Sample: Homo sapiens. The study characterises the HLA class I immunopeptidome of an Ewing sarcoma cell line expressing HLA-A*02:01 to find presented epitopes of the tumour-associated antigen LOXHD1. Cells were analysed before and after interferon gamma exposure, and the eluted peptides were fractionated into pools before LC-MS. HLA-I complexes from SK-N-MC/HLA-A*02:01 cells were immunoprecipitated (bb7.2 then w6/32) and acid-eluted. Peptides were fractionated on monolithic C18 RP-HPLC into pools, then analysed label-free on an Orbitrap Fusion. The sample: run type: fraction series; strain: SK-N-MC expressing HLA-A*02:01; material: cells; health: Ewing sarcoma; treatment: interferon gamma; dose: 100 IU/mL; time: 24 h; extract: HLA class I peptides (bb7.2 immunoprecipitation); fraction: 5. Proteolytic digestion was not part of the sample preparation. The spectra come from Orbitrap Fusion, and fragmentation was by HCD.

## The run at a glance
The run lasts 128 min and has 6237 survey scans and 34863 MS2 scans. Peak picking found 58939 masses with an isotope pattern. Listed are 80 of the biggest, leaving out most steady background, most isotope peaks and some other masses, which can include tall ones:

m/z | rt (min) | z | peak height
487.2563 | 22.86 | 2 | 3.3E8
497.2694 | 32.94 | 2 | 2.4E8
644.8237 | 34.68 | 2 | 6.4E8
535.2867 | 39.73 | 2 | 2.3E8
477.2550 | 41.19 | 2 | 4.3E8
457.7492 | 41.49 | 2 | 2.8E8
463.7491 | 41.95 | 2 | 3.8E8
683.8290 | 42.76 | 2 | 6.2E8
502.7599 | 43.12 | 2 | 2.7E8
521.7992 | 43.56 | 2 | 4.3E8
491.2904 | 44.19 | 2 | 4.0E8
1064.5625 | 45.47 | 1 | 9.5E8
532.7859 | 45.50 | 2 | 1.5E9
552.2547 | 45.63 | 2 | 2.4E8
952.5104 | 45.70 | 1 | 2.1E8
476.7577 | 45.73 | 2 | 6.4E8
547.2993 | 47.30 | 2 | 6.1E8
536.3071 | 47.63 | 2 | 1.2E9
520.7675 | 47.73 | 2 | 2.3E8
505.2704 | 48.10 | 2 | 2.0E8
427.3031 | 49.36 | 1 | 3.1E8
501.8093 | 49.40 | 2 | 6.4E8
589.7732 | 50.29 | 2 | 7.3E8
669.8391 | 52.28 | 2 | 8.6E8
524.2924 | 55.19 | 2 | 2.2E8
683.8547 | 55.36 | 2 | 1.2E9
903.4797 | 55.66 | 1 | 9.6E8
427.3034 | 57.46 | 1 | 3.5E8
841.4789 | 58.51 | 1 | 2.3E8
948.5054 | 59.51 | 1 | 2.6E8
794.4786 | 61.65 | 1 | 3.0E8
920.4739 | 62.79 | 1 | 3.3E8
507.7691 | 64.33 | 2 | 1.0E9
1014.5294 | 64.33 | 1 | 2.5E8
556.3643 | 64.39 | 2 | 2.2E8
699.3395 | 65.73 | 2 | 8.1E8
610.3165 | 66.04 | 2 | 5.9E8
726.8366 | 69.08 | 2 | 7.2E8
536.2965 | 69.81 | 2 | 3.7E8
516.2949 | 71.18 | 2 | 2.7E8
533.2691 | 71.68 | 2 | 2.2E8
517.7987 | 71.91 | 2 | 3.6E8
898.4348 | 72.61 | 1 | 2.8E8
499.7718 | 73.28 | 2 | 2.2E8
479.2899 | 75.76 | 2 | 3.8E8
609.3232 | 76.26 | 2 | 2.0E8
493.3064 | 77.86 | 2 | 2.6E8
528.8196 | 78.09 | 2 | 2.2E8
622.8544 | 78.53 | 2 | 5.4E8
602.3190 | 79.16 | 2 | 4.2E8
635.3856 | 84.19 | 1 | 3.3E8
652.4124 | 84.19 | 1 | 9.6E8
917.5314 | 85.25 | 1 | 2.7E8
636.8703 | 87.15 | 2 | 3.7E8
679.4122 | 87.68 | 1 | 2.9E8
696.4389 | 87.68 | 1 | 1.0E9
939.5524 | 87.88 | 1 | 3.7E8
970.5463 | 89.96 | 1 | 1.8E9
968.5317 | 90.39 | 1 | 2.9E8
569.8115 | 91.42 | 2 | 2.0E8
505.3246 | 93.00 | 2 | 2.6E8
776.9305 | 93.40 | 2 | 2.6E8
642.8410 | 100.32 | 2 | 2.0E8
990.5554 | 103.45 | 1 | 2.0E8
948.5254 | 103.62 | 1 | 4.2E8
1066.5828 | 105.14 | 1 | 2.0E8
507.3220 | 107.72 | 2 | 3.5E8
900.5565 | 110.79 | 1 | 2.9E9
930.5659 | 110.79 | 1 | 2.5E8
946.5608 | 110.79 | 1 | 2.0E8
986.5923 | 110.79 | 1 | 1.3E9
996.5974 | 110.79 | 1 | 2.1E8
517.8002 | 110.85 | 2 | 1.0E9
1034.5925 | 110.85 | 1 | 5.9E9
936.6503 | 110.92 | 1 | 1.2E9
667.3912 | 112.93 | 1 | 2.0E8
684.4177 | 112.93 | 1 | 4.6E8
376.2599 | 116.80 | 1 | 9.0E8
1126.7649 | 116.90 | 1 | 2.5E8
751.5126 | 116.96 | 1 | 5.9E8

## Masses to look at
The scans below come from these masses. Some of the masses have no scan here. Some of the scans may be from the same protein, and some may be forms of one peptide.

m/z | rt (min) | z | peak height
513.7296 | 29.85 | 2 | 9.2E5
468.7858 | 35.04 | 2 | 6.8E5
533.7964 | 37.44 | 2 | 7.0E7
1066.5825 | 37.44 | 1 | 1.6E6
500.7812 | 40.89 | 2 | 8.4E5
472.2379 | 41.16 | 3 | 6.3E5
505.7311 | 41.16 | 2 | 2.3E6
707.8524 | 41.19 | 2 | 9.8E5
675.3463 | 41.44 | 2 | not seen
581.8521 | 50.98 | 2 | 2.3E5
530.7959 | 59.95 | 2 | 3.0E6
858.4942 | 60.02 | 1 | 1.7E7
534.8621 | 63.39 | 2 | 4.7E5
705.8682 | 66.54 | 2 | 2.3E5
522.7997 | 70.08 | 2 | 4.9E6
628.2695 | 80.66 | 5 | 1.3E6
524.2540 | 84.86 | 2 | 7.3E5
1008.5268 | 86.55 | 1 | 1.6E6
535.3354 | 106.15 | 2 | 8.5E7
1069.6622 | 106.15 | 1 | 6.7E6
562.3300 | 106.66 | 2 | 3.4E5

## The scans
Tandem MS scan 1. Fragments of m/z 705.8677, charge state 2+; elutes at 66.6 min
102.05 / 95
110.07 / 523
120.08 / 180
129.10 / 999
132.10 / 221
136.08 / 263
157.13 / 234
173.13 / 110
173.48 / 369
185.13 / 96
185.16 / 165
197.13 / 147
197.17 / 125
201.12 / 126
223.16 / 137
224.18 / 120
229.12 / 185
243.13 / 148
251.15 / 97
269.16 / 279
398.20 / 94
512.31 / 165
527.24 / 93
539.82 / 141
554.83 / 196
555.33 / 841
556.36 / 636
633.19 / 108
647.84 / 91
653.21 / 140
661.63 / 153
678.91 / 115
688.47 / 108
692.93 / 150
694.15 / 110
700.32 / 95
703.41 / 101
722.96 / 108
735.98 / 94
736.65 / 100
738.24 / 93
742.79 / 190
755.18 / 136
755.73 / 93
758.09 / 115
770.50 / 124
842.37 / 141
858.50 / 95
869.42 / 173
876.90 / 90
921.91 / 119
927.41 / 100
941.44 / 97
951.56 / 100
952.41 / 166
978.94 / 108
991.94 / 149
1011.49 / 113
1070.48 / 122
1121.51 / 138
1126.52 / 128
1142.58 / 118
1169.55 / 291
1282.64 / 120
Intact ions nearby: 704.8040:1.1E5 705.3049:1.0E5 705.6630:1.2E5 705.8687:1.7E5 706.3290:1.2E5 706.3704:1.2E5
Peptide call: KLVEVEWEEHL
Posterior probability: 99%
Other contenders: none in contention
Source protein: Interferon-stimulated 20 kDa exonuclease-like 2 (ISG20L2, Q9H9L3)
Interpreted peaks:
102.05 / 95 immonium E
110.07 / 523 immonium H
120.08 / 180 ?
129.10 / 999 ?
132.10 / 221 y1
136.08 / 263 ?
157.13 / 234 ?
173.13 / 110 ?
173.48 / 369 ?
185.13 / 96 ?
185.16 / 165 ?
197.13 / 147 ?
197.17 / 125 ?
201.12 / 126 ?
223.16 / 137 ?
224.18 / 120 b2-H2O
229.12 / 185 ?
243.13 / 148 ?
251.15 / 97 y2-H2O
269.16 / 279 y2
398.20 / 94 y3
512.31 / 165 ?
527.24 / 93 y4
539.82 / 141 ?
554.83 / 196 ?
555.33 / 841 ?
556.36 / 636 ?
633.19 / 108 ?
647.84 / 91 ?
653.21 / 140 ?
661.63 / 153 ?
678.91 / 115 ?
688.47 / 108 ?
692.93 / 150 ?
694.15 / 110 ?
700.32 / 95 ?
703.41 / 101 ?
722.96 / 108 ?
735.98 / 94 ?
736.65 / 100 ?
738.24 / 93 ?
742.79 / 190 ?
755.18 / 136 ?
755.73 / 93 ?
758.09 / 115 ?
770.50 / 124 ?
842.37 / 141 y6
858.50 / 95 ?
869.42 / 173 ?
876.90 / 90 ?
921.91 / 119 ?
927.41 / 100 ?
941.44 / 97 y7
951.56 / 100 ?
952.41 / 166 ?
978.94 / 108 ?
991.94 / 149 ?
1011.49 / 113 ?
1070.48 / 122 y8
1121.51 / 138 ?
1126.52 / 128 ?
1142.58 / 118 b9
1169.55 / 291 y9
1282.64 / 120 y10

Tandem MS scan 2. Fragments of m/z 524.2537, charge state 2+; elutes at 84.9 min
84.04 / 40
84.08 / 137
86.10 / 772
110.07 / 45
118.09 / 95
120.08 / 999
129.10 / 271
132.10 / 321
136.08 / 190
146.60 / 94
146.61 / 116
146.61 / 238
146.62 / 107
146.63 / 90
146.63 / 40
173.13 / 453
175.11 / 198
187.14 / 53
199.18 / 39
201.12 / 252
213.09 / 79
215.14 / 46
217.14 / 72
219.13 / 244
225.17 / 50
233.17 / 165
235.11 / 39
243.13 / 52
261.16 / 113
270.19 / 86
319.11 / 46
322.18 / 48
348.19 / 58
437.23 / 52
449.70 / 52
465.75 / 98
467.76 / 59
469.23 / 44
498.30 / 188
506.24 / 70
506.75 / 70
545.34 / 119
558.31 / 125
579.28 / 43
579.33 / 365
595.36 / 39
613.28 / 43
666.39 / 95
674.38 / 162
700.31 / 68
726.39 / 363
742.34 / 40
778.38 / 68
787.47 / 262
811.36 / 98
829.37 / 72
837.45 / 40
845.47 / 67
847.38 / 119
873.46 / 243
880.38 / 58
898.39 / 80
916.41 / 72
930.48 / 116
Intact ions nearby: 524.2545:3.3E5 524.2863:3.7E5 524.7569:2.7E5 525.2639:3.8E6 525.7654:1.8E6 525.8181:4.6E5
Peptide call: SLFSGSYSSL
Posterior probability: 50%
Other contenders: SFLSSGYSSI 45%
Source protein: Baculoviral IAP repeat-containing protein 2 (BIRC2, Q13490), if the peptide is right
Interpreted peaks for the leading candidate:
84.04 / 40 ?
84.08 / 137 ?
86.10 / 772 immonium L/I
110.07 / 45 ?
118.09 / 95 ?
120.08 / 999 immonium F
129.10 / 271 ?
132.10 / 321 y1
136.08 / 190 immonium Y
146.60 / 94 ?
146.61 / 116 ?
146.61 / 238 ?
146.62 / 107 ?
146.63 / 90 ?
146.63 / 40 ?
173.13 / 453 a2
175.11 / 198 ?
187.14 / 53 ?
199.18 / 39 ?
201.12 / 252 b2
213.09 / 79 ?
215.14 / 46 ?
217.14 / 72 ?
219.13 / 244 y2
225.17 / 50 ?
233.17 / 165 int(LF-CO)
235.11 / 39 int(FS)
243.13 / 52 ?
261.16 / 113 int(LF)
270.19 / 86 ?
319.11 / 46 ?
322.18 / 48 ?
348.19 / 58 b3
437.23 / 52 ?
449.70 / 52 ?
465.75 / 98 ?
467.76 / 59 ?
469.23 / 44 y4
498.30 / 188 ?
506.24 / 70 ?
506.75 / 70 ?
545.34 / 119 ?
558.31 / 125 ?
579.28 / 43 b6
579.33 / 365 ?
595.36 / 39 ?
613.28 / 43 y6
666.39 / 95 ?
674.38 / 162 ?
700.31 / 68 y7
726.39 / 363 ?
742.34 / 40 b7
778.38 / 68 ?
787.47 / 262 ?
811.36 / 98 b8-H2O
829.37 / 72 b8
837.45 / 40 ?
845.47 / 67 ?
847.38 / 119 y8
873.46 / 243 ?
880.38 / 58 ?
898.39 / 80 b9-H2O
916.41 / 72 b9
930.48 / 116 ?
Looks chimeric with: RLPPDFFGV, charge 2, m/z 524.29; its peaks: 118.09 y1 | 175.11 y2 | 270.19 b2 | 322.18 y3 | 579.33 b5 | 726.39 b6 | 778.38 y7 | 873.46 b7 | 930.48 b8

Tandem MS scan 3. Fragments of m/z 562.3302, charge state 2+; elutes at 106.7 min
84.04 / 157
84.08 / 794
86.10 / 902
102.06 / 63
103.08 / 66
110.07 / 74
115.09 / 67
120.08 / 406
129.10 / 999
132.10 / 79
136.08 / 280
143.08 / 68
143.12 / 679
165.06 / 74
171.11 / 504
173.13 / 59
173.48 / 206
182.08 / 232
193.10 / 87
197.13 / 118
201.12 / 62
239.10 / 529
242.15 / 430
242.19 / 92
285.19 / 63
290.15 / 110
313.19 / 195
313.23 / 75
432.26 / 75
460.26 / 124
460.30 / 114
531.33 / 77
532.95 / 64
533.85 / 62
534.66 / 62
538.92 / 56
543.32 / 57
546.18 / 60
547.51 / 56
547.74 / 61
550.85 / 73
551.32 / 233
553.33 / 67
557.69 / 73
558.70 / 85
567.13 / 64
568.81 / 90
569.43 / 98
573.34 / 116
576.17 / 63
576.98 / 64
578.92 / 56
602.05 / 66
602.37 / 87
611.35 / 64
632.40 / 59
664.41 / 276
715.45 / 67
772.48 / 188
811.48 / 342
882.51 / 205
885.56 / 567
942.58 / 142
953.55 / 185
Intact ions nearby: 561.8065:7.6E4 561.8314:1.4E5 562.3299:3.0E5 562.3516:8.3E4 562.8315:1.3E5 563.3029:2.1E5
Peptide call: GLAAFLKAIGY
Posterior probability: 99%
Other contenders: none in contention
Source protein: Splicing factor 3B subunit 1 (SF3B1, O75533)
Interpreted peaks:
84.04 / 157 ?
84.08 / 794 immonium K-NH3
86.10 / 902 immonium L/I
102.06 / 63 ?
103.08 / 66 ?
110.07 / 74 ?
115.09 / 67 int(AA-CO)
120.08 / 406 immonium F
129.10 / 999 ?
132.10 / 79 ?
136.08 / 280 immonium Y
143.08 / 68 int(AA)
143.12 / 679 a2
165.06 / 74 ?
171.11 / 504 b2
173.13 / 59 ?
173.48 / 206 ?
182.08 / 232 y1
193.10 / 87 ?
197.13 / 118 ?
201.12 / 62 ?
239.10 / 529 y2
242.15 / 430 b3
242.19 / 92 int(LK)
285.19 / 63 a4
290.15 / 110 int(AAF)
313.19 / 195 b4
313.23 / 75 int(LKA)
432.26 / 75 a5
460.26 / 124 b5
460.30 / 114 int(AFLK)
531.33 / 77 ?
532.95 / 64 ?
533.85 / 62 ?
534.66 / 62 ?
538.92 / 56 ?
543.32 / 57 ?
546.18 / 60 ?
547.51 / 56 ?
547.74 / 61 ?
550.85 / 73 ?
551.32 / 233 y5
553.33 / 67 parent-H2O 2+
557.69 / 73 ?
558.70 / 85 ?
567.13 / 64 ?
568.81 / 90 ?
569.43 / 98 ?
573.34 / 116 b6
576.17 / 63 ?
576.98 / 64 ?
578.92 / 56 ?
602.05 / 66 ?
602.37 / 87 ?
611.35 / 64 ?
632.40 / 59 ?
664.41 / 276 y6
715.45 / 67 ?
772.48 / 188 b8
811.48 / 342 y7
882.51 / 205 y8
885.56 / 567 b9
942.58 / 142 b10
953.55 / 185 y9

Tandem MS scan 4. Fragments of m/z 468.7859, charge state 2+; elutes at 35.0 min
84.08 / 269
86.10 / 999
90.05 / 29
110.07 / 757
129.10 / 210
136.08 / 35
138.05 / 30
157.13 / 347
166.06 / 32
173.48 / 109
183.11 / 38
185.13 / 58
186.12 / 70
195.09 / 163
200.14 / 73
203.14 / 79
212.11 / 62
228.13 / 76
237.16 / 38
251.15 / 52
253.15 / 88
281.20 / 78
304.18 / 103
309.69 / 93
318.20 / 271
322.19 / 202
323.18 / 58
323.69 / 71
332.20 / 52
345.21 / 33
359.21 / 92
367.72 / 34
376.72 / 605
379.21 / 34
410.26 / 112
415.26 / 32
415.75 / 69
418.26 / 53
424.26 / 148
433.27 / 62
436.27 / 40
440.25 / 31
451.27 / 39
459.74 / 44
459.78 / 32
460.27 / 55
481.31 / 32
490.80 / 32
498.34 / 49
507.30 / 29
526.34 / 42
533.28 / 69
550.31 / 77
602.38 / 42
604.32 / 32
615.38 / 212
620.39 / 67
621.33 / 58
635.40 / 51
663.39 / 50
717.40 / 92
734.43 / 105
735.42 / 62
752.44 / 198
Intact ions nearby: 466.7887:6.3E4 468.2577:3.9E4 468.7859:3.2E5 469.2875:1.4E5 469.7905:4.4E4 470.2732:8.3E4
Peptide call: ALHGKLNLA
Posterior probability: 99%
Other contenders: none in contention
Source protein: Lysine-specific demethylase hairless (HR, O43593)
Interpreted peaks:
84.08 / 269 immonium K-NH3
86.10 / 999 immonium L/I
90.05 / 29 y1
110.07 / 757 immonium H
129.10 / 210 ?
136.08 / 35 ?
138.05 / 30 ?
157.13 / 347 a2
166.06 / 32 ?
173.48 / 109 ?
183.11 / 38 ?
185.13 / 58 b2
186.12 / 70 int(GK)
195.09 / 163 int(HG)
200.14 / 73 int(LN-CO)
203.14 / 79 y2
212.11 / 62 ?
228.13 / 76 int(LN)
237.16 / 38 ?
251.15 / 52 int(LH)
253.15 / 88 ?
281.20 / 78 ?
304.18 / 103 b3-H2O
309.69 / 93 ?
318.20 / 271 ?
322.19 / 202 b3
323.18 / 58 int(HGK)
323.69 / 71 ?
332.20 / 52 ?
345.21 / 33 ?
359.21 / 92 b7-NH3 2+
367.72 / 34 b7 2+
376.72 / 605 y7 2+
379.21 / 34 b4
410.26 / 112 ?
415.26 / 32 b8-H2O 2+
415.75 / 69 b8-NH3 2+
418.26 / 53 ?
424.26 / 148 b8 2+
433.27 / 62 y8 2+
436.27 / 40 int(LHGK)
440.25 / 31 ?
451.27 / 39 ?
459.74 / 44 ?
459.78 / 32 parent-H2O 2+
460.27 / 55 parent-NH3 2+
481.31 / 32 ?
490.80 / 32 ?
498.34 / 49 ?
507.30 / 29 b5
526.34 / 42 ?
533.28 / 69 ?
550.31 / 77 ?
602.38 / 42 b6-H2O
604.32 / 32 ?
615.38 / 212 y6
620.39 / 67 b6
621.33 / 58 ?
635.40 / 51 ?
663.39 / 50 ?
717.40 / 92 b7-NH3
734.43 / 105 b7
735.42 / 62 ?
752.44 / 198 y7

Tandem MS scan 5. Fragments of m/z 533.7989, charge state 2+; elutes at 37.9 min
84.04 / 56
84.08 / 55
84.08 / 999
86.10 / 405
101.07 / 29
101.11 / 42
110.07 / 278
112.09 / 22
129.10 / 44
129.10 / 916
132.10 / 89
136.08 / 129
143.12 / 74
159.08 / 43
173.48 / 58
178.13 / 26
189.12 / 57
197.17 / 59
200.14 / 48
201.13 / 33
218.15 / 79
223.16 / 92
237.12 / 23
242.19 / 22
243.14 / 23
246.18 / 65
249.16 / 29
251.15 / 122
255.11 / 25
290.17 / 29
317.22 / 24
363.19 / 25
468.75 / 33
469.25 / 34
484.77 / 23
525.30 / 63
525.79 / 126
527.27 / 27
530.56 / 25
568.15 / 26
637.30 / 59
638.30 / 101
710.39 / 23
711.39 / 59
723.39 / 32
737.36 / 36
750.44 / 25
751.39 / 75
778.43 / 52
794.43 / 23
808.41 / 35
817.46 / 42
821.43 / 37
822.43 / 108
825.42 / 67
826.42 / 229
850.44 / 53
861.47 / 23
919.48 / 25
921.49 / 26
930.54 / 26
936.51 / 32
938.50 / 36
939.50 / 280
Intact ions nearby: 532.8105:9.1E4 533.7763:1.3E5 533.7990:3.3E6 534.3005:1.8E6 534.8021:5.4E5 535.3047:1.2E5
Peptide call: KLDRTYTGL
Posterior probability: 99%
Other contenders: none in contention
Source protein: YEATS domain-containing protein 2 (YEATS2, Q9ULM3)
Interpreted peaks:
84.04 / 56 ?
84.08 / 55 ?
84.08 / 999 immonium K-NH3
86.10 / 405 immonium L/I
101.07 / 29 ?
101.11 / 42 a1
110.07 / 278 ?
112.09 / 22 immonium R-NH3
129.10 / 44 ?
129.10 / 916 ?
132.10 / 89 y1
136.08 / 129 immonium Y
143.12 / 74 ?
159.08 / 43 ?
173.48 / 58 ?
178.13 / 26 ?
189.12 / 57 y2
197.17 / 59 ?
200.14 / 48 ?
201.13 / 33 ?
218.15 / 79 ?
223.16 / 92 ?
237.12 / 23 ?
242.19 / 22 b2
243.14 / 23 ?
246.18 / 65 ?
249.16 / 29 ?
251.15 / 122 ?
255.11 / 25 ?
290.17 / 29 y3
317.22 / 24 ?
363.19 / 25 ?
468.75 / 33 ?
469.25 / 34 ?
484.77 / 23 ?
525.30 / 63 ?
525.79 / 126 ?
527.27 / 27 ?
530.56 / 25 ?
568.15 / 26 ?
637.30 / 59 ?
638.30 / 101 ?
710.39 / 23 y6
711.39 / 59 ?
723.39 / 32 ?
737.36 / 36 ?
750.44 / 25 ?
751.39 / 75 ?
778.43 / 52 ?
794.43 / 23 ?
808.41 / 35 ?
817.46 / 42 ?
821.43 / 37 ?
822.43 / 108 ?
825.42 / 67 y7
826.42 / 229 ?
850.44 / 53 ?
861.47 / 23 ?
919.48 / 25 ?
921.49 / 26 ?
930.54 / 26 ?
936.51 / 32 ?
938.50 / 36 y8
939.50 / 280 ?

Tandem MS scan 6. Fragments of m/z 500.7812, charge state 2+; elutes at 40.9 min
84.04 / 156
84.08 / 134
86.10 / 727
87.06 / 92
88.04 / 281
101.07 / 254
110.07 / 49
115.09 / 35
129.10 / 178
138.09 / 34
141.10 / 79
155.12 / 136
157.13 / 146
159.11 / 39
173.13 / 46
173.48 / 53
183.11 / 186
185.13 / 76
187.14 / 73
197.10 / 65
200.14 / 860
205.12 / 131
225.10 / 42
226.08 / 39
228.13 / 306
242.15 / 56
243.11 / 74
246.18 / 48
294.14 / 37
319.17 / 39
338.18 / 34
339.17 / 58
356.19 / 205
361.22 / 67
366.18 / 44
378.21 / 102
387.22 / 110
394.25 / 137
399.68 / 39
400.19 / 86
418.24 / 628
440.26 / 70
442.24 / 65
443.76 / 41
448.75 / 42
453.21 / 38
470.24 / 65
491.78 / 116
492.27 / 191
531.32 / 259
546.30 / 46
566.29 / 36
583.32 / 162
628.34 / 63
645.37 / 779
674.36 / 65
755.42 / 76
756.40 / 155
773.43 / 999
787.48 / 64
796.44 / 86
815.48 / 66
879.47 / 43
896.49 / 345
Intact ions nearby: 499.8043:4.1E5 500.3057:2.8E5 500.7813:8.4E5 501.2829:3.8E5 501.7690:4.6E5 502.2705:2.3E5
Peptide call: NLQNIGRSV
Posterior probability: 99%
Other contenders: none in contention
Source protein: Ankyrin repeat and LEM domain-containing protein 2 (ANKLE2, Q86XL3)
Interpreted peaks:
84.04 / 156 immonium Q-NH3
84.08 / 134 ?
86.10 / 727 immonium L/I
87.06 / 92 a1
88.04 / 281 ?
101.07 / 254 immonium Q
110.07 / 49 ?
115.09 / 35 ?
129.10 / 178 ?
138.09 / 34 ?
141.10 / 79 ?
155.12 / 136 ?
157.13 / 146 ?
159.11 / 39 ?
173.13 / 46 ?
173.48 / 53 ?
183.11 / 186 ?
185.13 / 76 ?
187.14 / 73 ?
197.10 / 65 ?
200.14 / 860 a2
205.12 / 131 y2
225.10 / 42 ?
226.08 / 39 ?
228.13 / 306 b2
242.15 / 56 int(LQ)
243.11 / 74 int(QN)
246.18 / 48 ?
294.14 / 37 ?
319.17 / 39 ?
338.18 / 34 b3-H2O
339.17 / 58 b3-NH3
356.19 / 205 b3
361.22 / 67 y3
366.18 / 44 ?
378.21 / 102 y7-H2O 2+
387.22 / 110 y7 2+
394.25 / 137 ?
399.68 / 39 ?
400.19 / 86 ?
418.24 / 628 y4
440.26 / 70 ?
442.24 / 65 b8 2+
443.76 / 41 y8 2+
448.75 / 42 ?
453.21 / 38 b4-NH3
470.24 / 65 b4
491.78 / 116 parent-H2O 2+
492.27 / 191 parent-NH3 2+
531.32 / 259 y5
546.30 / 46 ?
566.29 / 36 b5-NH3
583.32 / 162 b5
628.34 / 63 y6-NH3
645.37 / 779 y6
674.36 / 65 ?
755.42 / 76 y7-H2O
756.40 / 155 y7-NH3
773.43 / 999 y7
787.48 / 64 ?
796.44 / 86 b7
815.48 / 66 ?
879.47 / 43 ?
896.49 / 345 ?

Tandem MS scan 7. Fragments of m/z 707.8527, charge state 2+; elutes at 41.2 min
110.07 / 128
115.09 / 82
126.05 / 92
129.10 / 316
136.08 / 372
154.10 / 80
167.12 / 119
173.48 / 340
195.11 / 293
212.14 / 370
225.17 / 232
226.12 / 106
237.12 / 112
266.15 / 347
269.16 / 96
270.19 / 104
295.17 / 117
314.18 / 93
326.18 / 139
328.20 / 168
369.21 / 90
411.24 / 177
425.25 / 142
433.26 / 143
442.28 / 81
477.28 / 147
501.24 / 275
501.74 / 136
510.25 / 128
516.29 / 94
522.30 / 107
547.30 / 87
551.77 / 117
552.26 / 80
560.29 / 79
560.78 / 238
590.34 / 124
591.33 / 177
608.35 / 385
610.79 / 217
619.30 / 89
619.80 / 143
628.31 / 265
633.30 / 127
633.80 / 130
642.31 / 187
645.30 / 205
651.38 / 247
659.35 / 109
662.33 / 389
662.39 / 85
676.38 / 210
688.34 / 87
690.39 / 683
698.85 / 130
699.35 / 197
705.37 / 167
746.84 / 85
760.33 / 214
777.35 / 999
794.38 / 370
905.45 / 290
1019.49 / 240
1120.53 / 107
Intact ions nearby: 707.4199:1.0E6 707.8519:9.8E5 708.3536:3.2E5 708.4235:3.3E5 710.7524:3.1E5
Peptide call: RIYNDDKNTYI
Posterior probability: 99%
Other contenders: none in contention
Source protein: Splicing factor 3B subunit 1 (SF3B1, O75533)
Interpreted peaks:
110.07 / 128 ?
115.09 / 82 ?
126.05 / 92 ?
129.10 / 316 ?
136.08 / 372 immonium Y
154.10 / 80 ?
167.12 / 119 ?
173.48 / 340 ?
195.11 / 293 ?
212.14 / 370 ?
225.17 / 232 ?
226.12 / 106 ?
237.12 / 112 ?
266.15 / 347 ?
269.16 / 96 ?
270.19 / 104 b2
295.17 / 117 y2
314.18 / 93 ?
326.18 / 139 ?
328.20 / 168 ?
369.21 / 90 ?
411.24 / 177 ?
425.25 / 142 ?
433.26 / 143 b3
442.28 / 81 ?
477.28 / 147 ?
501.24 / 275 b8-H2O 2+
501.74 / 136 b8-NH3 2+
510.25 / 128 y4
516.29 / 94 ?
522.30 / 107 ?
547.30 / 87 b4
551.77 / 117 b9-H2O 2+
552.26 / 80 b9-NH3 2+
560.29 / 79 ?
560.78 / 238 b9 2+
590.34 / 124 ?
591.33 / 177 ?
608.35 / 385 ?
610.79 / 217 ?
619.30 / 89 ?
619.80 / 143 ?
628.31 / 265 ?
633.30 / 127 b10-H2O 2+
633.80 / 130 b10-NH3 2+
642.31 / 187 b10 2+
645.30 / 205 b5-NH3
651.38 / 247 ?
659.35 / 109 ?
662.33 / 389 b5
662.39 / 85 ?
676.38 / 210 ?
688.34 / 87 ?
690.39 / 683 ?
698.85 / 130 parent-H2O 2+
699.35 / 197 parent-NH3 2+
705.37 / 167 ?
746.84 / 85 ?
760.33 / 214 b6-NH3
777.35 / 999 b6
794.38 / 370 ?
905.45 / 290 b7
1019.49 / 240 b8
1120.53 / 107 b9

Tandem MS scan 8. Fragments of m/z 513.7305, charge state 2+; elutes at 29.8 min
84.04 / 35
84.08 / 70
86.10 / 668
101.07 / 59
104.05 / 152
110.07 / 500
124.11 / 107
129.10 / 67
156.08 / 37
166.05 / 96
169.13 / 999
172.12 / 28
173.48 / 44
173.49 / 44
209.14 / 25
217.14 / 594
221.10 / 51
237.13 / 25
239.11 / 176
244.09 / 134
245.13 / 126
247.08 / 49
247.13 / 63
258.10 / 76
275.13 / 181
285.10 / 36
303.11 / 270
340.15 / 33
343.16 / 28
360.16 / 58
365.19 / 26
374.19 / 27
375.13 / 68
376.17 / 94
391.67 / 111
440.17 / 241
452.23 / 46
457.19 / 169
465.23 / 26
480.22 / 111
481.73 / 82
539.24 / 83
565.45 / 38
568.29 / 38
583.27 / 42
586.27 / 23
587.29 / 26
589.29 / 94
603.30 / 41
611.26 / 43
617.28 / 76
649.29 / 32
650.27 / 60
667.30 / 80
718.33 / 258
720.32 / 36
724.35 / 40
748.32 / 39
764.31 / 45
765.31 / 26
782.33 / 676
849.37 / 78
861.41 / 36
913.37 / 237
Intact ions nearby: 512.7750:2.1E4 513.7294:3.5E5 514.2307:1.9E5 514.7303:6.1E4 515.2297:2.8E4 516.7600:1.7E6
Peptide call: LMDQVHHM(ox)
Posterior probability: 99%
Other contenders: none in contention
Source protein: S100P-binding protein (S100PBP, Q96BU1)
Interpreted peaks:
84.04 / 35 immonium Q-NH3
84.08 / 70 ?
86.10 / 668 immonium L/I
101.07 / 59 immonium Q
104.05 / 152 immonium M
110.07 / 500 immonium H
124.11 / 107 ?
129.10 / 67 ?
156.08 / 37 ?
166.05 / 96 y1
169.13 / 999 ?
172.12 / 28 ?
173.48 / 44 ?
173.49 / 44 ?
209.14 / 25 int(VH-CO)
217.14 / 594 a2
221.10 / 51 ?
237.13 / 25 int(VH)
239.11 / 176 y2-CH4SO
244.09 / 134 int(DQ)
245.13 / 126 b2
247.08 / 49 int(MD)
247.13 / 63 int(HH-CO)
258.10 / 76 ?
275.13 / 181 int(HH)
285.10 / 36 y2-H2O
303.11 / 270 y2
340.15 / 33 ?
343.16 / 28 int(DQV)
360.16 / 58 b3
365.19 / 26 int(QVH)
374.19 / 27 int(VHH)
375.13 / 68 int(MDQ)
376.17 / 94 y3-CH4SO
391.67 / 111 y6 2+
440.17 / 241 y3
452.23 / 46 ?
457.19 / 169 y7 2+
465.23 / 26 ?
480.22 / 111 int(DQVH)
481.73 / 82 parent-CH4SO 2+
539.24 / 83 y4
565.45 / 38 ?
568.29 / 38 ?
583.27 / 42 ?
586.27 / 23 ?
587.29 / 26 b5
589.29 / 94 ?
603.30 / 41 y5-CH4SO
611.26 / 43 ?
617.28 / 76 ?
649.29 / 32 ?
650.27 / 60 y5-NH3
667.30 / 80 y5
718.33 / 258 y6-CH4SO
720.32 / 36 ?
724.35 / 40 b6
748.32 / 39 ?
764.31 / 45 y6-H2O
765.31 / 26 y6-NH3
782.33 / 676 y6
849.37 / 78 y7-CH4SO
861.41 / 36 b7
913.37 / 237 y7

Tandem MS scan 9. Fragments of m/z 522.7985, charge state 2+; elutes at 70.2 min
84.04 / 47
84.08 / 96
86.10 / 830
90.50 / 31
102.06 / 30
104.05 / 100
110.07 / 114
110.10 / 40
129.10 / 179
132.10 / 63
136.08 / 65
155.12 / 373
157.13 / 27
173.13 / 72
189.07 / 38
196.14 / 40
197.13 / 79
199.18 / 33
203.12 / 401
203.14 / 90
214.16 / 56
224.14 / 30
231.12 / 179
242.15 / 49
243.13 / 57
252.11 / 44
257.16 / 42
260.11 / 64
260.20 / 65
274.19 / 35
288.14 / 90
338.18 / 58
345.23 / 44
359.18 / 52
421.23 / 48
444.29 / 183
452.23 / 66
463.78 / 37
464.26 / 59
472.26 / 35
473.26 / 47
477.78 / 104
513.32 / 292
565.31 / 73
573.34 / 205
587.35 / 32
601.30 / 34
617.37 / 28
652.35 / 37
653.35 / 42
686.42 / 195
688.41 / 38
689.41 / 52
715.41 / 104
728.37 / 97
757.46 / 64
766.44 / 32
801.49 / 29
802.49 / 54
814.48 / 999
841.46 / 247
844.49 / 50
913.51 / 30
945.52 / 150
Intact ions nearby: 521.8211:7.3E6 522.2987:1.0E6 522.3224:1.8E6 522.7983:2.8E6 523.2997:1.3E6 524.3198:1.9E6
Peptide call: VMGALEGLRV
Posterior probability: 99%
Other contenders: none in contention
Source protein: Splicing factor 3B subunit 1 (SF3B1, O75533)
Interpreted peaks:
84.04 / 47 immonium E-H2O
84.08 / 96 ?
86.10 / 830 immonium L/I
90.50 / 31 ?
102.06 / 30 immonium E
104.05 / 100 immonium M
110.07 / 114 ?
110.10 / 40 ?
129.10 / 179 ?
132.10 / 63 ?
136.08 / 65 ?
155.12 / 373 ?
157.13 / 27 ?
173.13 / 72 ?
189.07 / 38 int(MG)
196.14 / 40 ?
197.13 / 79 ?
199.18 / 33 ?
203.12 / 401 a2
203.14 / 90 ?
214.16 / 56 ?
224.14 / 30 ?
231.12 / 179 b2
242.15 / 49 int(GAL)
243.13 / 57 int(LE)
252.11 / 44 ?
257.16 / 42 y2-NH3
260.11 / 64 int(MGA)
260.20 / 65 ?
274.19 / 35 y2
288.14 / 90 b3
338.18 / 58 ?
345.23 / 44 ?
359.18 / 52 b4
421.23 / 48 ?
444.29 / 183 y4
452.23 / 66 ?
463.78 / 37 ?
464.26 / 59 b9 2+
472.26 / 35 b5
473.26 / 47 y9 2+
477.78 / 104 ?
513.32 / 292 ?
565.31 / 73 ?
573.34 / 205 y5
587.35 / 32 ?
601.30 / 34 b6
617.37 / 28 ?
652.35 / 37 ?
653.35 / 42 ?
686.42 / 195 y6
688.41 / 38 ?
689.41 / 52 ?
715.41 / 104 ?
728.37 / 97 ?
757.46 / 64 y7
766.44 / 32 ?
801.49 / 29 ?
802.49 / 54 ?
814.48 / 999 y8
841.46 / 247 ?
844.49 / 50 ?
913.51 / 30 ?
945.52 / 150 y9

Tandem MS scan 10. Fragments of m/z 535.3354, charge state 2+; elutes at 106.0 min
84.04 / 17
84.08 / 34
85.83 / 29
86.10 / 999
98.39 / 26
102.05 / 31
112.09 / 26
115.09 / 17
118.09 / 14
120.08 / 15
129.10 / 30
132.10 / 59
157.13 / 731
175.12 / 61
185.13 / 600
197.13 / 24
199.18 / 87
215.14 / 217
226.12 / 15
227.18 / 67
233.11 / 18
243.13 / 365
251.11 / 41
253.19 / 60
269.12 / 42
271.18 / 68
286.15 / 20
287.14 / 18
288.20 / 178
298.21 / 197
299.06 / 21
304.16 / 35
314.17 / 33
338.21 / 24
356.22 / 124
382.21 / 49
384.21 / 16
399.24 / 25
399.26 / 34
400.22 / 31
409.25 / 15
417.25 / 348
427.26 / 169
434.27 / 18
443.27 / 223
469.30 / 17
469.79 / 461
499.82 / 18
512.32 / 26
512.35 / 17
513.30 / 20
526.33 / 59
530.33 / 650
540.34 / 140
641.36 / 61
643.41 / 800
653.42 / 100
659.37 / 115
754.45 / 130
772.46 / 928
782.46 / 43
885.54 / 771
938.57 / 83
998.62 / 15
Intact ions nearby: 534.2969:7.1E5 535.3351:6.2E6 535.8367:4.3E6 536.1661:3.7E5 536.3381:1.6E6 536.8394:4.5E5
Peptide call: ALLELLERL
Posterior probability: 99%
Other contenders: none in contention
Source protein: E3 ubiquitin-protein ligase TRIM23 (TRIM23, P36406)
Interpreted peaks:
84.04 / 17 immonium E-H2O
84.08 / 34 ?
85.83 / 29 ?
86.10 / 999 immonium L/I
98.39 / 26 ?
102.05 / 31 immonium E
112.09 / 26 immonium R-NH3
115.09 / 17 ?
118.09 / 14 ?
120.08 / 15 ?
129.10 / 30 ?
132.10 / 59 y1
157.13 / 731 a2
175.12 / 61 ?
185.13 / 600 b2
197.13 / 24 ?
199.18 / 87 int(LL-CO)
215.14 / 217 int(LE-CO)
226.12 / 15 ?
227.18 / 67 int(LL)
233.11 / 18 ?
243.13 / 365 int(LE)
251.11 / 41 ?
253.19 / 60 ?
269.12 / 42 ?
271.18 / 68 y2-NH3
286.15 / 20 int(ER)
287.14 / 18 ?
288.20 / 178 y2
298.21 / 197 b3
299.06 / 21 ?
304.16 / 35 ?
314.17 / 33 ?
338.21 / 24 int(LLE-H2O)
356.22 / 124 int(LLE)
382.21 / 49 ?
384.21 / 16 ?
399.24 / 25 y3-H2O
399.26 / 34 a4
400.22 / 31 y3-NH3
409.25 / 15 b4-H2O
417.25 / 348 y3
427.26 / 169 b4
434.27 / 18 y7-H2O 2+
443.27 / 223 y7 2+
469.30 / 17 int(LLEL)
469.79 / 461 b8 2+
499.82 / 18 y8 2+
512.32 / 26 y4-H2O
512.35 / 17 a5
513.30 / 20 y4-NH3
526.33 / 59 parent-H2O 2+
530.33 / 650 y4
540.34 / 140 b5
641.36 / 61 ?
643.41 / 800 y5
653.42 / 100 b6
659.37 / 115 ?
754.45 / 130 y6-H2O
772.46 / 928 y6
782.46 / 43 b7
885.54 / 771 y7
938.57 / 83 b8
998.62 / 15 y8

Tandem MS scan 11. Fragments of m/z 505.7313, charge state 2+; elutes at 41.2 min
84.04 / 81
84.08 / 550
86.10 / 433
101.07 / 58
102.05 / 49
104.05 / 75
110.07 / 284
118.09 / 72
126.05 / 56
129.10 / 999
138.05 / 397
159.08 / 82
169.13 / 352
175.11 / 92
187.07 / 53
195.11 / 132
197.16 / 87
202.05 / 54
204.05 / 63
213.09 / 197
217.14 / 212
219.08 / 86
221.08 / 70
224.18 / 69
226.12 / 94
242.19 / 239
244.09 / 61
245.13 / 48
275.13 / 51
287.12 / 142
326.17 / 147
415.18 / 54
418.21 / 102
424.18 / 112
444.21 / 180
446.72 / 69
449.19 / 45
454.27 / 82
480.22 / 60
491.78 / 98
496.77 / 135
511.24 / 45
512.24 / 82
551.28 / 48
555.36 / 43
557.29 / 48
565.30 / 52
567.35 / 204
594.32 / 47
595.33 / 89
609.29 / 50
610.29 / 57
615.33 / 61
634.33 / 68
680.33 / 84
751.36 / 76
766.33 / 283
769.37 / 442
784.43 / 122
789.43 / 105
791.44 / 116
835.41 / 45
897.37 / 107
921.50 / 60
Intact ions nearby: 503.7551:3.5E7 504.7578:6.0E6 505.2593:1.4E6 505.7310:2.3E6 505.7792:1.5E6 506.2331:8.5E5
Against scan 8, this peptide measures about 16.00 Da lighter. The peaks in common include scan 8's b2. Shifted by that mass, divided by the ion's charge: scan 8's y2 to 287.12, y3 to 424.18, y6 to 766.33, y7 to 897.37, y7 2+ to 449.19.
Peptide call: LMDQVHHM
Posterior probability: 90%
Other contenders: none in contention
Source protein: S100P-binding protein (S100PBP, Q96BU1)
Interpreted peaks:
84.04 / 81 immonium Q-NH3
84.08 / 550 ?
86.10 / 433 immonium L/I
101.07 / 58 immonium Q
102.05 / 49 ?
104.05 / 75 immonium M
110.07 / 284 immonium H
118.09 / 72 ?
126.05 / 56 ?
129.10 / 999 ?
138.05 / 397 ?
159.08 / 82 ?
169.13 / 352 ?
175.11 / 92 ?
187.07 / 53 ?
195.11 / 132 ?
197.16 / 87 ?
202.05 / 54 ?
204.05 / 63 ?
213.09 / 197 ?
217.14 / 212 a2
219.08 / 86 ?
221.08 / 70 ?
224.18 / 69 ?
226.12 / 94 ?
242.19 / 239 ?
244.09 / 61 ?
245.13 / 48 b2
275.13 / 51 ?
287.12 / 142 y2
326.17 / 147 ?
415.18 / 54 ?
418.21 / 102 ?
424.18 / 112 y3
444.21 / 180 ?
446.72 / 69 ?
449.19 / 45 y7 2+
454.27 / 82 ?
480.22 / 60 int(DQVH)
491.78 / 98 ?
496.77 / 135 ?
511.24 / 45 ?
512.24 / 82 ?
551.28 / 48 ?
555.36 / 43 ?
557.29 / 48 ?
565.30 / 52 ?
567.35 / 204 ?
594.32 / 47 ?
595.33 / 89 ?
609.29 / 50 ?
610.29 / 57 ?
615.33 / 61 ?
634.33 / 68 ?
680.33 / 84 ?
751.36 / 76 ?
766.33 / 283 y6
769.37 / 442 ?
784.43 / 122 ?
789.43 / 105 ?
791.44 / 116 ?
835.41 / 45 ?
897.37 / 107 y7
921.50 / 60 ?

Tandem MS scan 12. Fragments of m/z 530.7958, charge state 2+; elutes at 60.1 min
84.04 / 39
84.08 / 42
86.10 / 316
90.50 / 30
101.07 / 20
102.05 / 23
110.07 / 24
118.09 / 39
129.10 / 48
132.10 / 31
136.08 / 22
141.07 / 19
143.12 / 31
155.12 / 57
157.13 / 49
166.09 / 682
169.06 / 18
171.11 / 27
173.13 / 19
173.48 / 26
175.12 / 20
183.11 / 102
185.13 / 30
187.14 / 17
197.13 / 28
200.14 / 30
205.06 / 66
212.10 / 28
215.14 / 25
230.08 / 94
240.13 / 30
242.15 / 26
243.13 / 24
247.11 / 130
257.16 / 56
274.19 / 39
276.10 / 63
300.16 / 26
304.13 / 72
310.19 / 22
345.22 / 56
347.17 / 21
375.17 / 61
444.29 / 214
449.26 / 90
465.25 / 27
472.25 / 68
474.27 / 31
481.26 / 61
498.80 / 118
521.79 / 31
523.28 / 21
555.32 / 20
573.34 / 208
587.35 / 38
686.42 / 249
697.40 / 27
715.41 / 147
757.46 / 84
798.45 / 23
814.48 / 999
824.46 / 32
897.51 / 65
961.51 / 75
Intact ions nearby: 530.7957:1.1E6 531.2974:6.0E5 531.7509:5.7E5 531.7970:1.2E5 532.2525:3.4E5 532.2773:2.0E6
Compared with scan 9, this peptide measures about 15.99 Da heavier. The peaks in common include that scan's y2, y4, y5, y6, y7 and y8. Shifted by that mass, divided by the ion's charge: scan 9's b2 to 247.11, b3 to 304.13, b4 to 375.17, b9 2+ to 472.25, y9 to 961.51.
Peptide call: VM(ox)GALEGLRV
Posterior probability: 99%
Other contenders: none in contention
Source protein: Splicing factor 3B subunit 1 (SF3B1, O75533)
Interpreted peaks:
84.04 / 39 immonium E-H2O
84.08 / 42 ?
86.10 / 316 immonium L/I
90.50 / 30 ?
101.07 / 20 ?
102.05 / 23 immonium E
110.07 / 24 ?
118.09 / 39 y1
129.10 / 48 ?
132.10 / 31 ?
136.08 / 22 ?
141.07 / 19 ?
143.12 / 31 int(GL-CO)
155.12 / 57 ?
157.13 / 49 int(AL-CO)
166.09 / 682 ?
169.06 / 18 ?
171.11 / 27 int(GL)
173.13 / 19 ?
173.48 / 26 ?
175.12 / 20 ?
183.11 / 102 b2-CH4SO
185.13 / 30 int(AL)
187.14 / 17 ?
197.13 / 28 ?
200.14 / 30 ?
205.06 / 66 int(M(ox)G)
212.10 / 28 ?
215.14 / 25 int(LE-CO)
230.08 / 94 ?
240.13 / 30 b3-CH4SO
242.15 / 26 int(GAL)
243.13 / 24 int(LE)
247.11 / 130 b2
257.16 / 56 y2-NH3
274.19 / 39 y2
276.10 / 63 int(M(ox)GA)
300.16 / 26 int(LEG)
304.13 / 72 b3
310.19 / 22 ?
345.22 / 56 ?
347.17 / 21 a4
375.17 / 61 b4
444.29 / 214 y4
449.26 / 90 y9-CH4SO 2+
465.25 / 27 ?
472.25 / 68 b9 2+
474.27 / 31 ?
481.26 / 61 y9 2+
498.80 / 118 parent-CH4SO 2+
521.79 / 31 parent-H2O 2+
523.28 / 21 ?
555.32 / 20 y5-H2O
573.34 / 208 y5
587.35 / 38 ?
686.42 / 249 y6
697.40 / 27 ?
715.41 / 147 ?
757.46 / 84 y7
798.45 / 23 ?
814.48 / 999 y8
824.46 / 32 ?
897.51 / 65 y9-CH4SO
961.51 / 75 y9

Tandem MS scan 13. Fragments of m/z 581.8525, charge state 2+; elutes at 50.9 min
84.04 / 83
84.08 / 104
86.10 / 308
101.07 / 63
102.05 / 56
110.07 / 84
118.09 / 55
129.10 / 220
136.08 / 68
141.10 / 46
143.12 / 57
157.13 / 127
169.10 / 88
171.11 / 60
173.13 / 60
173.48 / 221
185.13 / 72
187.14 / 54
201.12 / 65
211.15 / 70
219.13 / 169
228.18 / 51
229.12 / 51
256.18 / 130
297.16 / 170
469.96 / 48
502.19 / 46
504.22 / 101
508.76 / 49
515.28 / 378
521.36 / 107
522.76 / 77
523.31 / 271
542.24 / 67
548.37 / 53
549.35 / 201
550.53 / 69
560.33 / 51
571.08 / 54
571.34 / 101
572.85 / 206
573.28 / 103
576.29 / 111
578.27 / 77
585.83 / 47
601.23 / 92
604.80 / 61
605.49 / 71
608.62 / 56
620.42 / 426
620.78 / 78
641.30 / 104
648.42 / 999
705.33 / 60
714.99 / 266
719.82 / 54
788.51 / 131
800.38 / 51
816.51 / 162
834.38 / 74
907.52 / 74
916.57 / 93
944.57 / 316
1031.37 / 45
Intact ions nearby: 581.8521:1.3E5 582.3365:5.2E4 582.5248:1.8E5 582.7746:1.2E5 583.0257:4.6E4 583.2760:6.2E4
Peptide call: RVPPVVPAQTV
Posterior probability: 99%
Other contenders: none in contention
Source protein: Zinc finger and BTB domain-containing protein 45 (ZBTB45, Q96K62)
Interpreted peaks:
84.04 / 83 immonium Q-NH3
84.08 / 104 ?
86.10 / 308 ?
101.07 / 63 immonium Q
102.05 / 56 ?
110.07 / 84 ?
118.09 / 55 y1
129.10 / 220 ?
136.08 / 68 ?
141.10 / 46 ?
143.12 / 57 ?
157.13 / 127 ?
169.10 / 88 ?
171.11 / 60 ?
173.13 / 60 ?
173.48 / 221 ?
185.13 / 72 ?
187.14 / 54 ?
201.12 / 65 y2-H2O
211.15 / 70 ?
219.13 / 169 y2
228.18 / 51 a2
229.12 / 51 ?
256.18 / 130 b2
297.16 / 170 int(PAQ)
469.96 / 48 ?
502.19 / 46 ?
504.22 / 101 ?
508.76 / 49 ?
515.28 / 378 y5
521.36 / 107 a5
522.76 / 77 ?
523.31 / 271 b10 2+
542.24 / 67 ?
548.37 / 53 ?
549.35 / 201 b5
550.53 / 69 ?
560.33 / 51 ?
571.08 / 54 ?
571.34 / 101 ?
572.85 / 206 parent-H2O 2+
573.28 / 103 ?
576.29 / 111 ?
578.27 / 77 ?
585.83 / 47 ?
601.23 / 92 ?
604.80 / 61 ?
605.49 / 71 ?
608.62 / 56 ?
620.42 / 426 a6
620.78 / 78 ?
641.30 / 104 ?
648.42 / 999 b6
705.33 / 60 ?
714.99 / 266 ?
719.82 / 54 ?
788.51 / 131 a8
800.38 / 51 ?
816.51 / 162 b8
834.38 / 74 ?
907.52 / 74 y9
916.57 / 93 a9
944.57 / 316 b9
1031.37 / 45 ?

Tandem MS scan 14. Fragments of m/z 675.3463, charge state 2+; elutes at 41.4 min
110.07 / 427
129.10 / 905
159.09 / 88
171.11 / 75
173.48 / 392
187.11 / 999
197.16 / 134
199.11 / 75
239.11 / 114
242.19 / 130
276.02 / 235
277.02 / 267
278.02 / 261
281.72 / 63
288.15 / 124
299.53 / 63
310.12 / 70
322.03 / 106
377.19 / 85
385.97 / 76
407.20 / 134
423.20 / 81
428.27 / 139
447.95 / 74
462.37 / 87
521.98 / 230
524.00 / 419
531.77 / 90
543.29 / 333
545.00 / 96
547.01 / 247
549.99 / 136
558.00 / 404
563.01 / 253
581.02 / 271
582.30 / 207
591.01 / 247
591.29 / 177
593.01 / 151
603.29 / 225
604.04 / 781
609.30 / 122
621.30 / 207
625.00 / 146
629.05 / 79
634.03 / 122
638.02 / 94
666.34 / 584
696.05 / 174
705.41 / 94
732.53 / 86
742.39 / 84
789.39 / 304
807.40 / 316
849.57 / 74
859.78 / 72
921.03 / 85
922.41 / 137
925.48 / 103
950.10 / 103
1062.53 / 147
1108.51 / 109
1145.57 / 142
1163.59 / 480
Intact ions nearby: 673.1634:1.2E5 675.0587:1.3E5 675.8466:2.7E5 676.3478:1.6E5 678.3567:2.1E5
Peptide call: KIWDPTPSHTPA
Posterior probability: 99%
Other contenders: none in contention
Source protein: Splicing factor 3B subunit 1 (SF3B1, O75533)
Interpreted peaks:
110.07 / 427 immonium H
129.10 / 905 ?
159.09 / 88 immonium W
171.11 / 75 ?
173.48 / 392 ?
187.11 / 999 y2
197.16 / 134 ?
199.11 / 75 ?
239.11 / 114 ?
242.19 / 130 b2
276.02 / 235 ?
277.02 / 267 ?
278.02 / 261 ?
281.72 / 63 ?
288.15 / 124 y3
299.53 / 63 ?
310.12 / 70 ?
322.03 / 106 ?
377.19 / 85 ?
385.97 / 76 ?
407.20 / 134 y4-H2O
423.20 / 81 int(TPSH)
428.27 / 139 b3
447.95 / 74 ?
462.37 / 87 ?
521.98 / 230 ?
524.00 / 419 ?
531.77 / 90 b9 2+
543.29 / 333 b4
545.00 / 96 ?
547.01 / 247 ?
549.99 / 136 ?
558.00 / 404 ?
563.01 / 253 ?
581.02 / 271 ?
582.30 / 207 b10 2+
591.01 / 247 ?
591.29 / 177 y6-H2O
593.01 / 151 ?
603.29 / 225 ?
604.04 / 781 ?
609.30 / 122 y6
621.30 / 207 int(PTPSHT)
625.00 / 146 ?
629.05 / 79 ?
634.03 / 122 ?
638.02 / 94 ?
666.34 / 584 parent-H2O 2+
696.05 / 174 ?
705.41 / 94 ?
732.53 / 86 ?
742.39 / 84 ?
789.39 / 304 y8-H2O
807.40 / 316 y8
849.57 / 74 ?
859.78 / 72 ?
921.03 / 85 ?
922.41 / 137 ?
925.48 / 103 b8
950.10 / 103 ?
1062.53 / 147 b9
1108.51 / 109 y10
1145.57 / 142 b10-H2O
1163.59 / 480 b10

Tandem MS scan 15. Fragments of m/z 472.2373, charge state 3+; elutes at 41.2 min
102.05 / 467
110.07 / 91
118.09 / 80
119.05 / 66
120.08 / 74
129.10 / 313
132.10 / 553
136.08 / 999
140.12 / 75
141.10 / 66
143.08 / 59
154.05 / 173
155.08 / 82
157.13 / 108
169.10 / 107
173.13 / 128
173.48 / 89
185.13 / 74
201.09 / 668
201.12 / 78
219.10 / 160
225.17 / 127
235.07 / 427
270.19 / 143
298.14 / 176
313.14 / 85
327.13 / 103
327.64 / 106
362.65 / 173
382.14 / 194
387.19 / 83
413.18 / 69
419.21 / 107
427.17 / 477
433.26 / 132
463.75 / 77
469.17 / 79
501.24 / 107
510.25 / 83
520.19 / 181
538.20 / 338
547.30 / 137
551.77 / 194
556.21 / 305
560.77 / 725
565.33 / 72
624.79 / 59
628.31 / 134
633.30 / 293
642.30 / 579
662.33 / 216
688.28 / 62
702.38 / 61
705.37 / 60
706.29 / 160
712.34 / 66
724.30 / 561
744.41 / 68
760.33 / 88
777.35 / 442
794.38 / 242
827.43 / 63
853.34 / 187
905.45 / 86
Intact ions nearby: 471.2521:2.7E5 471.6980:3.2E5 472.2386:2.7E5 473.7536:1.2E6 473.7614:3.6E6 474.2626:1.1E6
Same neutral mass as scan 7, in a different charge state and at about the same time. Shared peaks include that scan's b2, b3, b4, b5, b6, b7, b9 2+ and b10 2+.
Peptide call: RIYNDDKNTYI
Posterior probability: 99%
Other contenders: none in contention
Source protein: Splicing factor 3B subunit 1 (SF3B1, O75533)
Interpreted peaks:
102.05 / 467 ?
110.07 / 91 ?
118.09 / 80 ?
119.05 / 66 ?
120.08 / 74 ?
129.10 / 313 ?
132.10 / 553 y1
136.08 / 999 immonium Y
140.12 / 75 ?
141.10 / 66 ?
143.08 / 59 ?
154.05 / 173 ?
155.08 / 82 ?
157.13 / 108 ?
169.10 / 107 ?
173.13 / 128 ?
173.48 / 89 ?
185.13 / 74 ?
201.09 / 668 ?
201.12 / 78 ?
219.10 / 160 ?
225.17 / 127 ?
235.07 / 427 ?
270.19 / 143 b2
298.14 / 176 ?
313.14 / 85 ?
327.13 / 103 ?
327.64 / 106 ?
362.65 / 173 ?
382.14 / 194 ?
387.19 / 83 ?
413.18 / 69 ?
419.21 / 107 ?
427.17 / 477 ?
433.26 / 132 b3
463.75 / 77 ?
469.17 / 79 ?
501.24 / 107 b8-H2O 2+
510.25 / 83 ?
520.19 / 181 ?
538.20 / 338 ?
547.30 / 137 b4
551.77 / 194 b9-H2O 2+
556.21 / 305 ?
560.77 / 725 b9 2+
565.33 / 72 ?
624.79 / 59 ?
628.31 / 134 ?
633.30 / 293 b10-H2O 2+
642.30 / 579 b10 2+
662.33 / 216 b5
688.28 / 62 ?
702.38 / 61 ?
705.37 / 60 ?
706.29 / 160 ?
712.34 / 66 ?
724.30 / 561 ?
744.41 / 68 ?
760.33 / 88 b6-NH3
777.35 / 442 b6
794.38 / 242 ?
827.43 / 63 ?
853.34 / 187 ?
905.45 / 86 b7
Looks chimeric with: SM(ox)FSSPAEA, charge 2, m/z 471.70; its peaks: 219.10 y2 | 235.07 b2 | 382.14 b3 | 387.19 y4 | 469.17 b4 | 556.21 b5 | 724.30 b7 | 853.34 b8

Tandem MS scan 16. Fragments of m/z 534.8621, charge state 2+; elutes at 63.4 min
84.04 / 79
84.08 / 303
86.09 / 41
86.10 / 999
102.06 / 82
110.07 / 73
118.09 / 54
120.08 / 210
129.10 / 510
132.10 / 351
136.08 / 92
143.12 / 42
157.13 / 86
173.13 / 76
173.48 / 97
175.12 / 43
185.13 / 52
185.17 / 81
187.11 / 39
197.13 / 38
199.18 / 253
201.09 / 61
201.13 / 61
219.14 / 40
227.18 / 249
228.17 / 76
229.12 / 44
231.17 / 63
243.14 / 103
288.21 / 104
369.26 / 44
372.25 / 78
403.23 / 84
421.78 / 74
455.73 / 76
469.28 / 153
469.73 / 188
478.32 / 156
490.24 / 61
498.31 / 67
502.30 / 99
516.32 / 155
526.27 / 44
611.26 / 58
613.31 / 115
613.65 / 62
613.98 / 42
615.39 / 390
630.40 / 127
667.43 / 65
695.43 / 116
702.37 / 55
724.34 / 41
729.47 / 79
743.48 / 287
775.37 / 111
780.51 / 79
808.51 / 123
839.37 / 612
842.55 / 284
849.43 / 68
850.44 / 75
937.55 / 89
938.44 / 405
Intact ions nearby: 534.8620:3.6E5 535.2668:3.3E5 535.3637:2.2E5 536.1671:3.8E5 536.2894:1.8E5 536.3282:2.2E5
Peptide call: LLVKVIDRI
Posterior probability: 99%
Other contenders: none in contention
Source protein: Splicing factor 3B subunit 1 (SF3B1, O75533)
Interpreted peaks:
84.04 / 79 ?
84.08 / 303 immonium K-NH3
86.09 / 41 ?
86.10 / 999 immonium L/I
102.06 / 82 ?
110.07 / 73 ?
118.09 / 54 ?
120.08 / 210 ?
129.10 / 510 ?
132.10 / 351 y1
136.08 / 92 ?
143.12 / 42 ?
157.13 / 86 ?
173.13 / 76 ?
173.48 / 97 ?
175.12 / 43 ?
185.13 / 52 ?
185.17 / 81 ?
187.11 / 39 ?
197.13 / 38 ?
199.18 / 253 a2
201.09 / 61 ?
201.13 / 61 ?
219.14 / 40 ?
227.18 / 249 b2
228.17 / 76 ?
229.12 / 44 ?
231.17 / 63 ?
243.14 / 103 ?
288.21 / 104 y2
369.26 / 44 ?
372.25 / 78 y6 2+
403.23 / 84 y3
421.78 / 74 y7 2+
455.73 / 76 ?
469.28 / 153 ?
469.73 / 188 ?
478.32 / 156 y8 2+
490.24 / 61 ?
498.31 / 67 y4-H2O
502.30 / 99 ?
516.32 / 155 y4
526.27 / 44 ?
611.26 / 58 ?
613.31 / 115 ?
613.65 / 62 ?
613.98 / 42 ?
615.39 / 390 y5
630.40 / 127 ?
667.43 / 65 ?
695.43 / 116 ?
702.37 / 55 ?
724.34 / 41 ?
729.47 / 79 ?
743.48 / 287 y6
775.37 / 111 ?
780.51 / 79 ?
808.51 / 123 ?
839.37 / 612 ?
842.55 / 284 y7
849.43 / 68 ?
850.44 / 75 ?
937.55 / 89 ?
938.44 / 405 ?

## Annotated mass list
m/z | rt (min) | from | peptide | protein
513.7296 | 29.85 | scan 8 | LMDQVHHM(ox) | S100PBP
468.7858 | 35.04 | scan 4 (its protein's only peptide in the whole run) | ALHGKLNLA | HR (rests on one peptide)
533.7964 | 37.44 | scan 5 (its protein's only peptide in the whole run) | KLDRTYTGL | YEATS2 (rests on one peptide)
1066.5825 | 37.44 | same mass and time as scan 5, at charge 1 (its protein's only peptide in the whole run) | KLDRTYTGL | YEATS2 (rests on one peptide)
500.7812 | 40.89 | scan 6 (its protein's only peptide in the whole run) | NLQNIGRSV | ANKLE2 (rests on one peptide)
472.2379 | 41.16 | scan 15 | RIYNDDKNTYI | SF3B1
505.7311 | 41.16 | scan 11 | LMDQVHHM | S100PBP
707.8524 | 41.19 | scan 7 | RIYNDDKNTYI | SF3B1
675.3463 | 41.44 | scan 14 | KIWDPTPSHTPA | SF3B1
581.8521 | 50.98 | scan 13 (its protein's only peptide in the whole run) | RVPPVVPAQTV | ZBTB45 (rests on one peptide)
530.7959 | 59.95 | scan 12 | VM(ox)GALEGLRV | SF3B1
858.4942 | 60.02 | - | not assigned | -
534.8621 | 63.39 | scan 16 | LLVKVIDRI | SF3B1
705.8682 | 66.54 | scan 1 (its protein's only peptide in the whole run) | KLVEVEWEEHL | ISG20L2 (rests on one peptide)
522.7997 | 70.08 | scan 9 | VMGALEGLRV | SF3B1
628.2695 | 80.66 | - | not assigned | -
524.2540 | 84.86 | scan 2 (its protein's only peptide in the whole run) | SLFSGSYSSL (uncertain) | BIRC2, if the peptide is right (rests on one peptide)
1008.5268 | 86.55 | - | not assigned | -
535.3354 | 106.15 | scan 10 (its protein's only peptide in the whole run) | ALLELLERL | TRIM23 (rests on one peptide)
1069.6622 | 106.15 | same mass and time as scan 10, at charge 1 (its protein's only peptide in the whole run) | ALLELLERL | TRIM23 (rests on one peptide)
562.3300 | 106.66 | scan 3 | GLAAFLKAIGY | SF3B1

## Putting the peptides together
- Scans 3, 7, 9, 12, 14, 15 and 16: 5 peptides of Splicing factor 3B subunit 1 (SF3B1, O75533). These scans cover residues 252-263, 551-559, 742-752, 1230-1239 and 1286-1296 of its 1304 residues.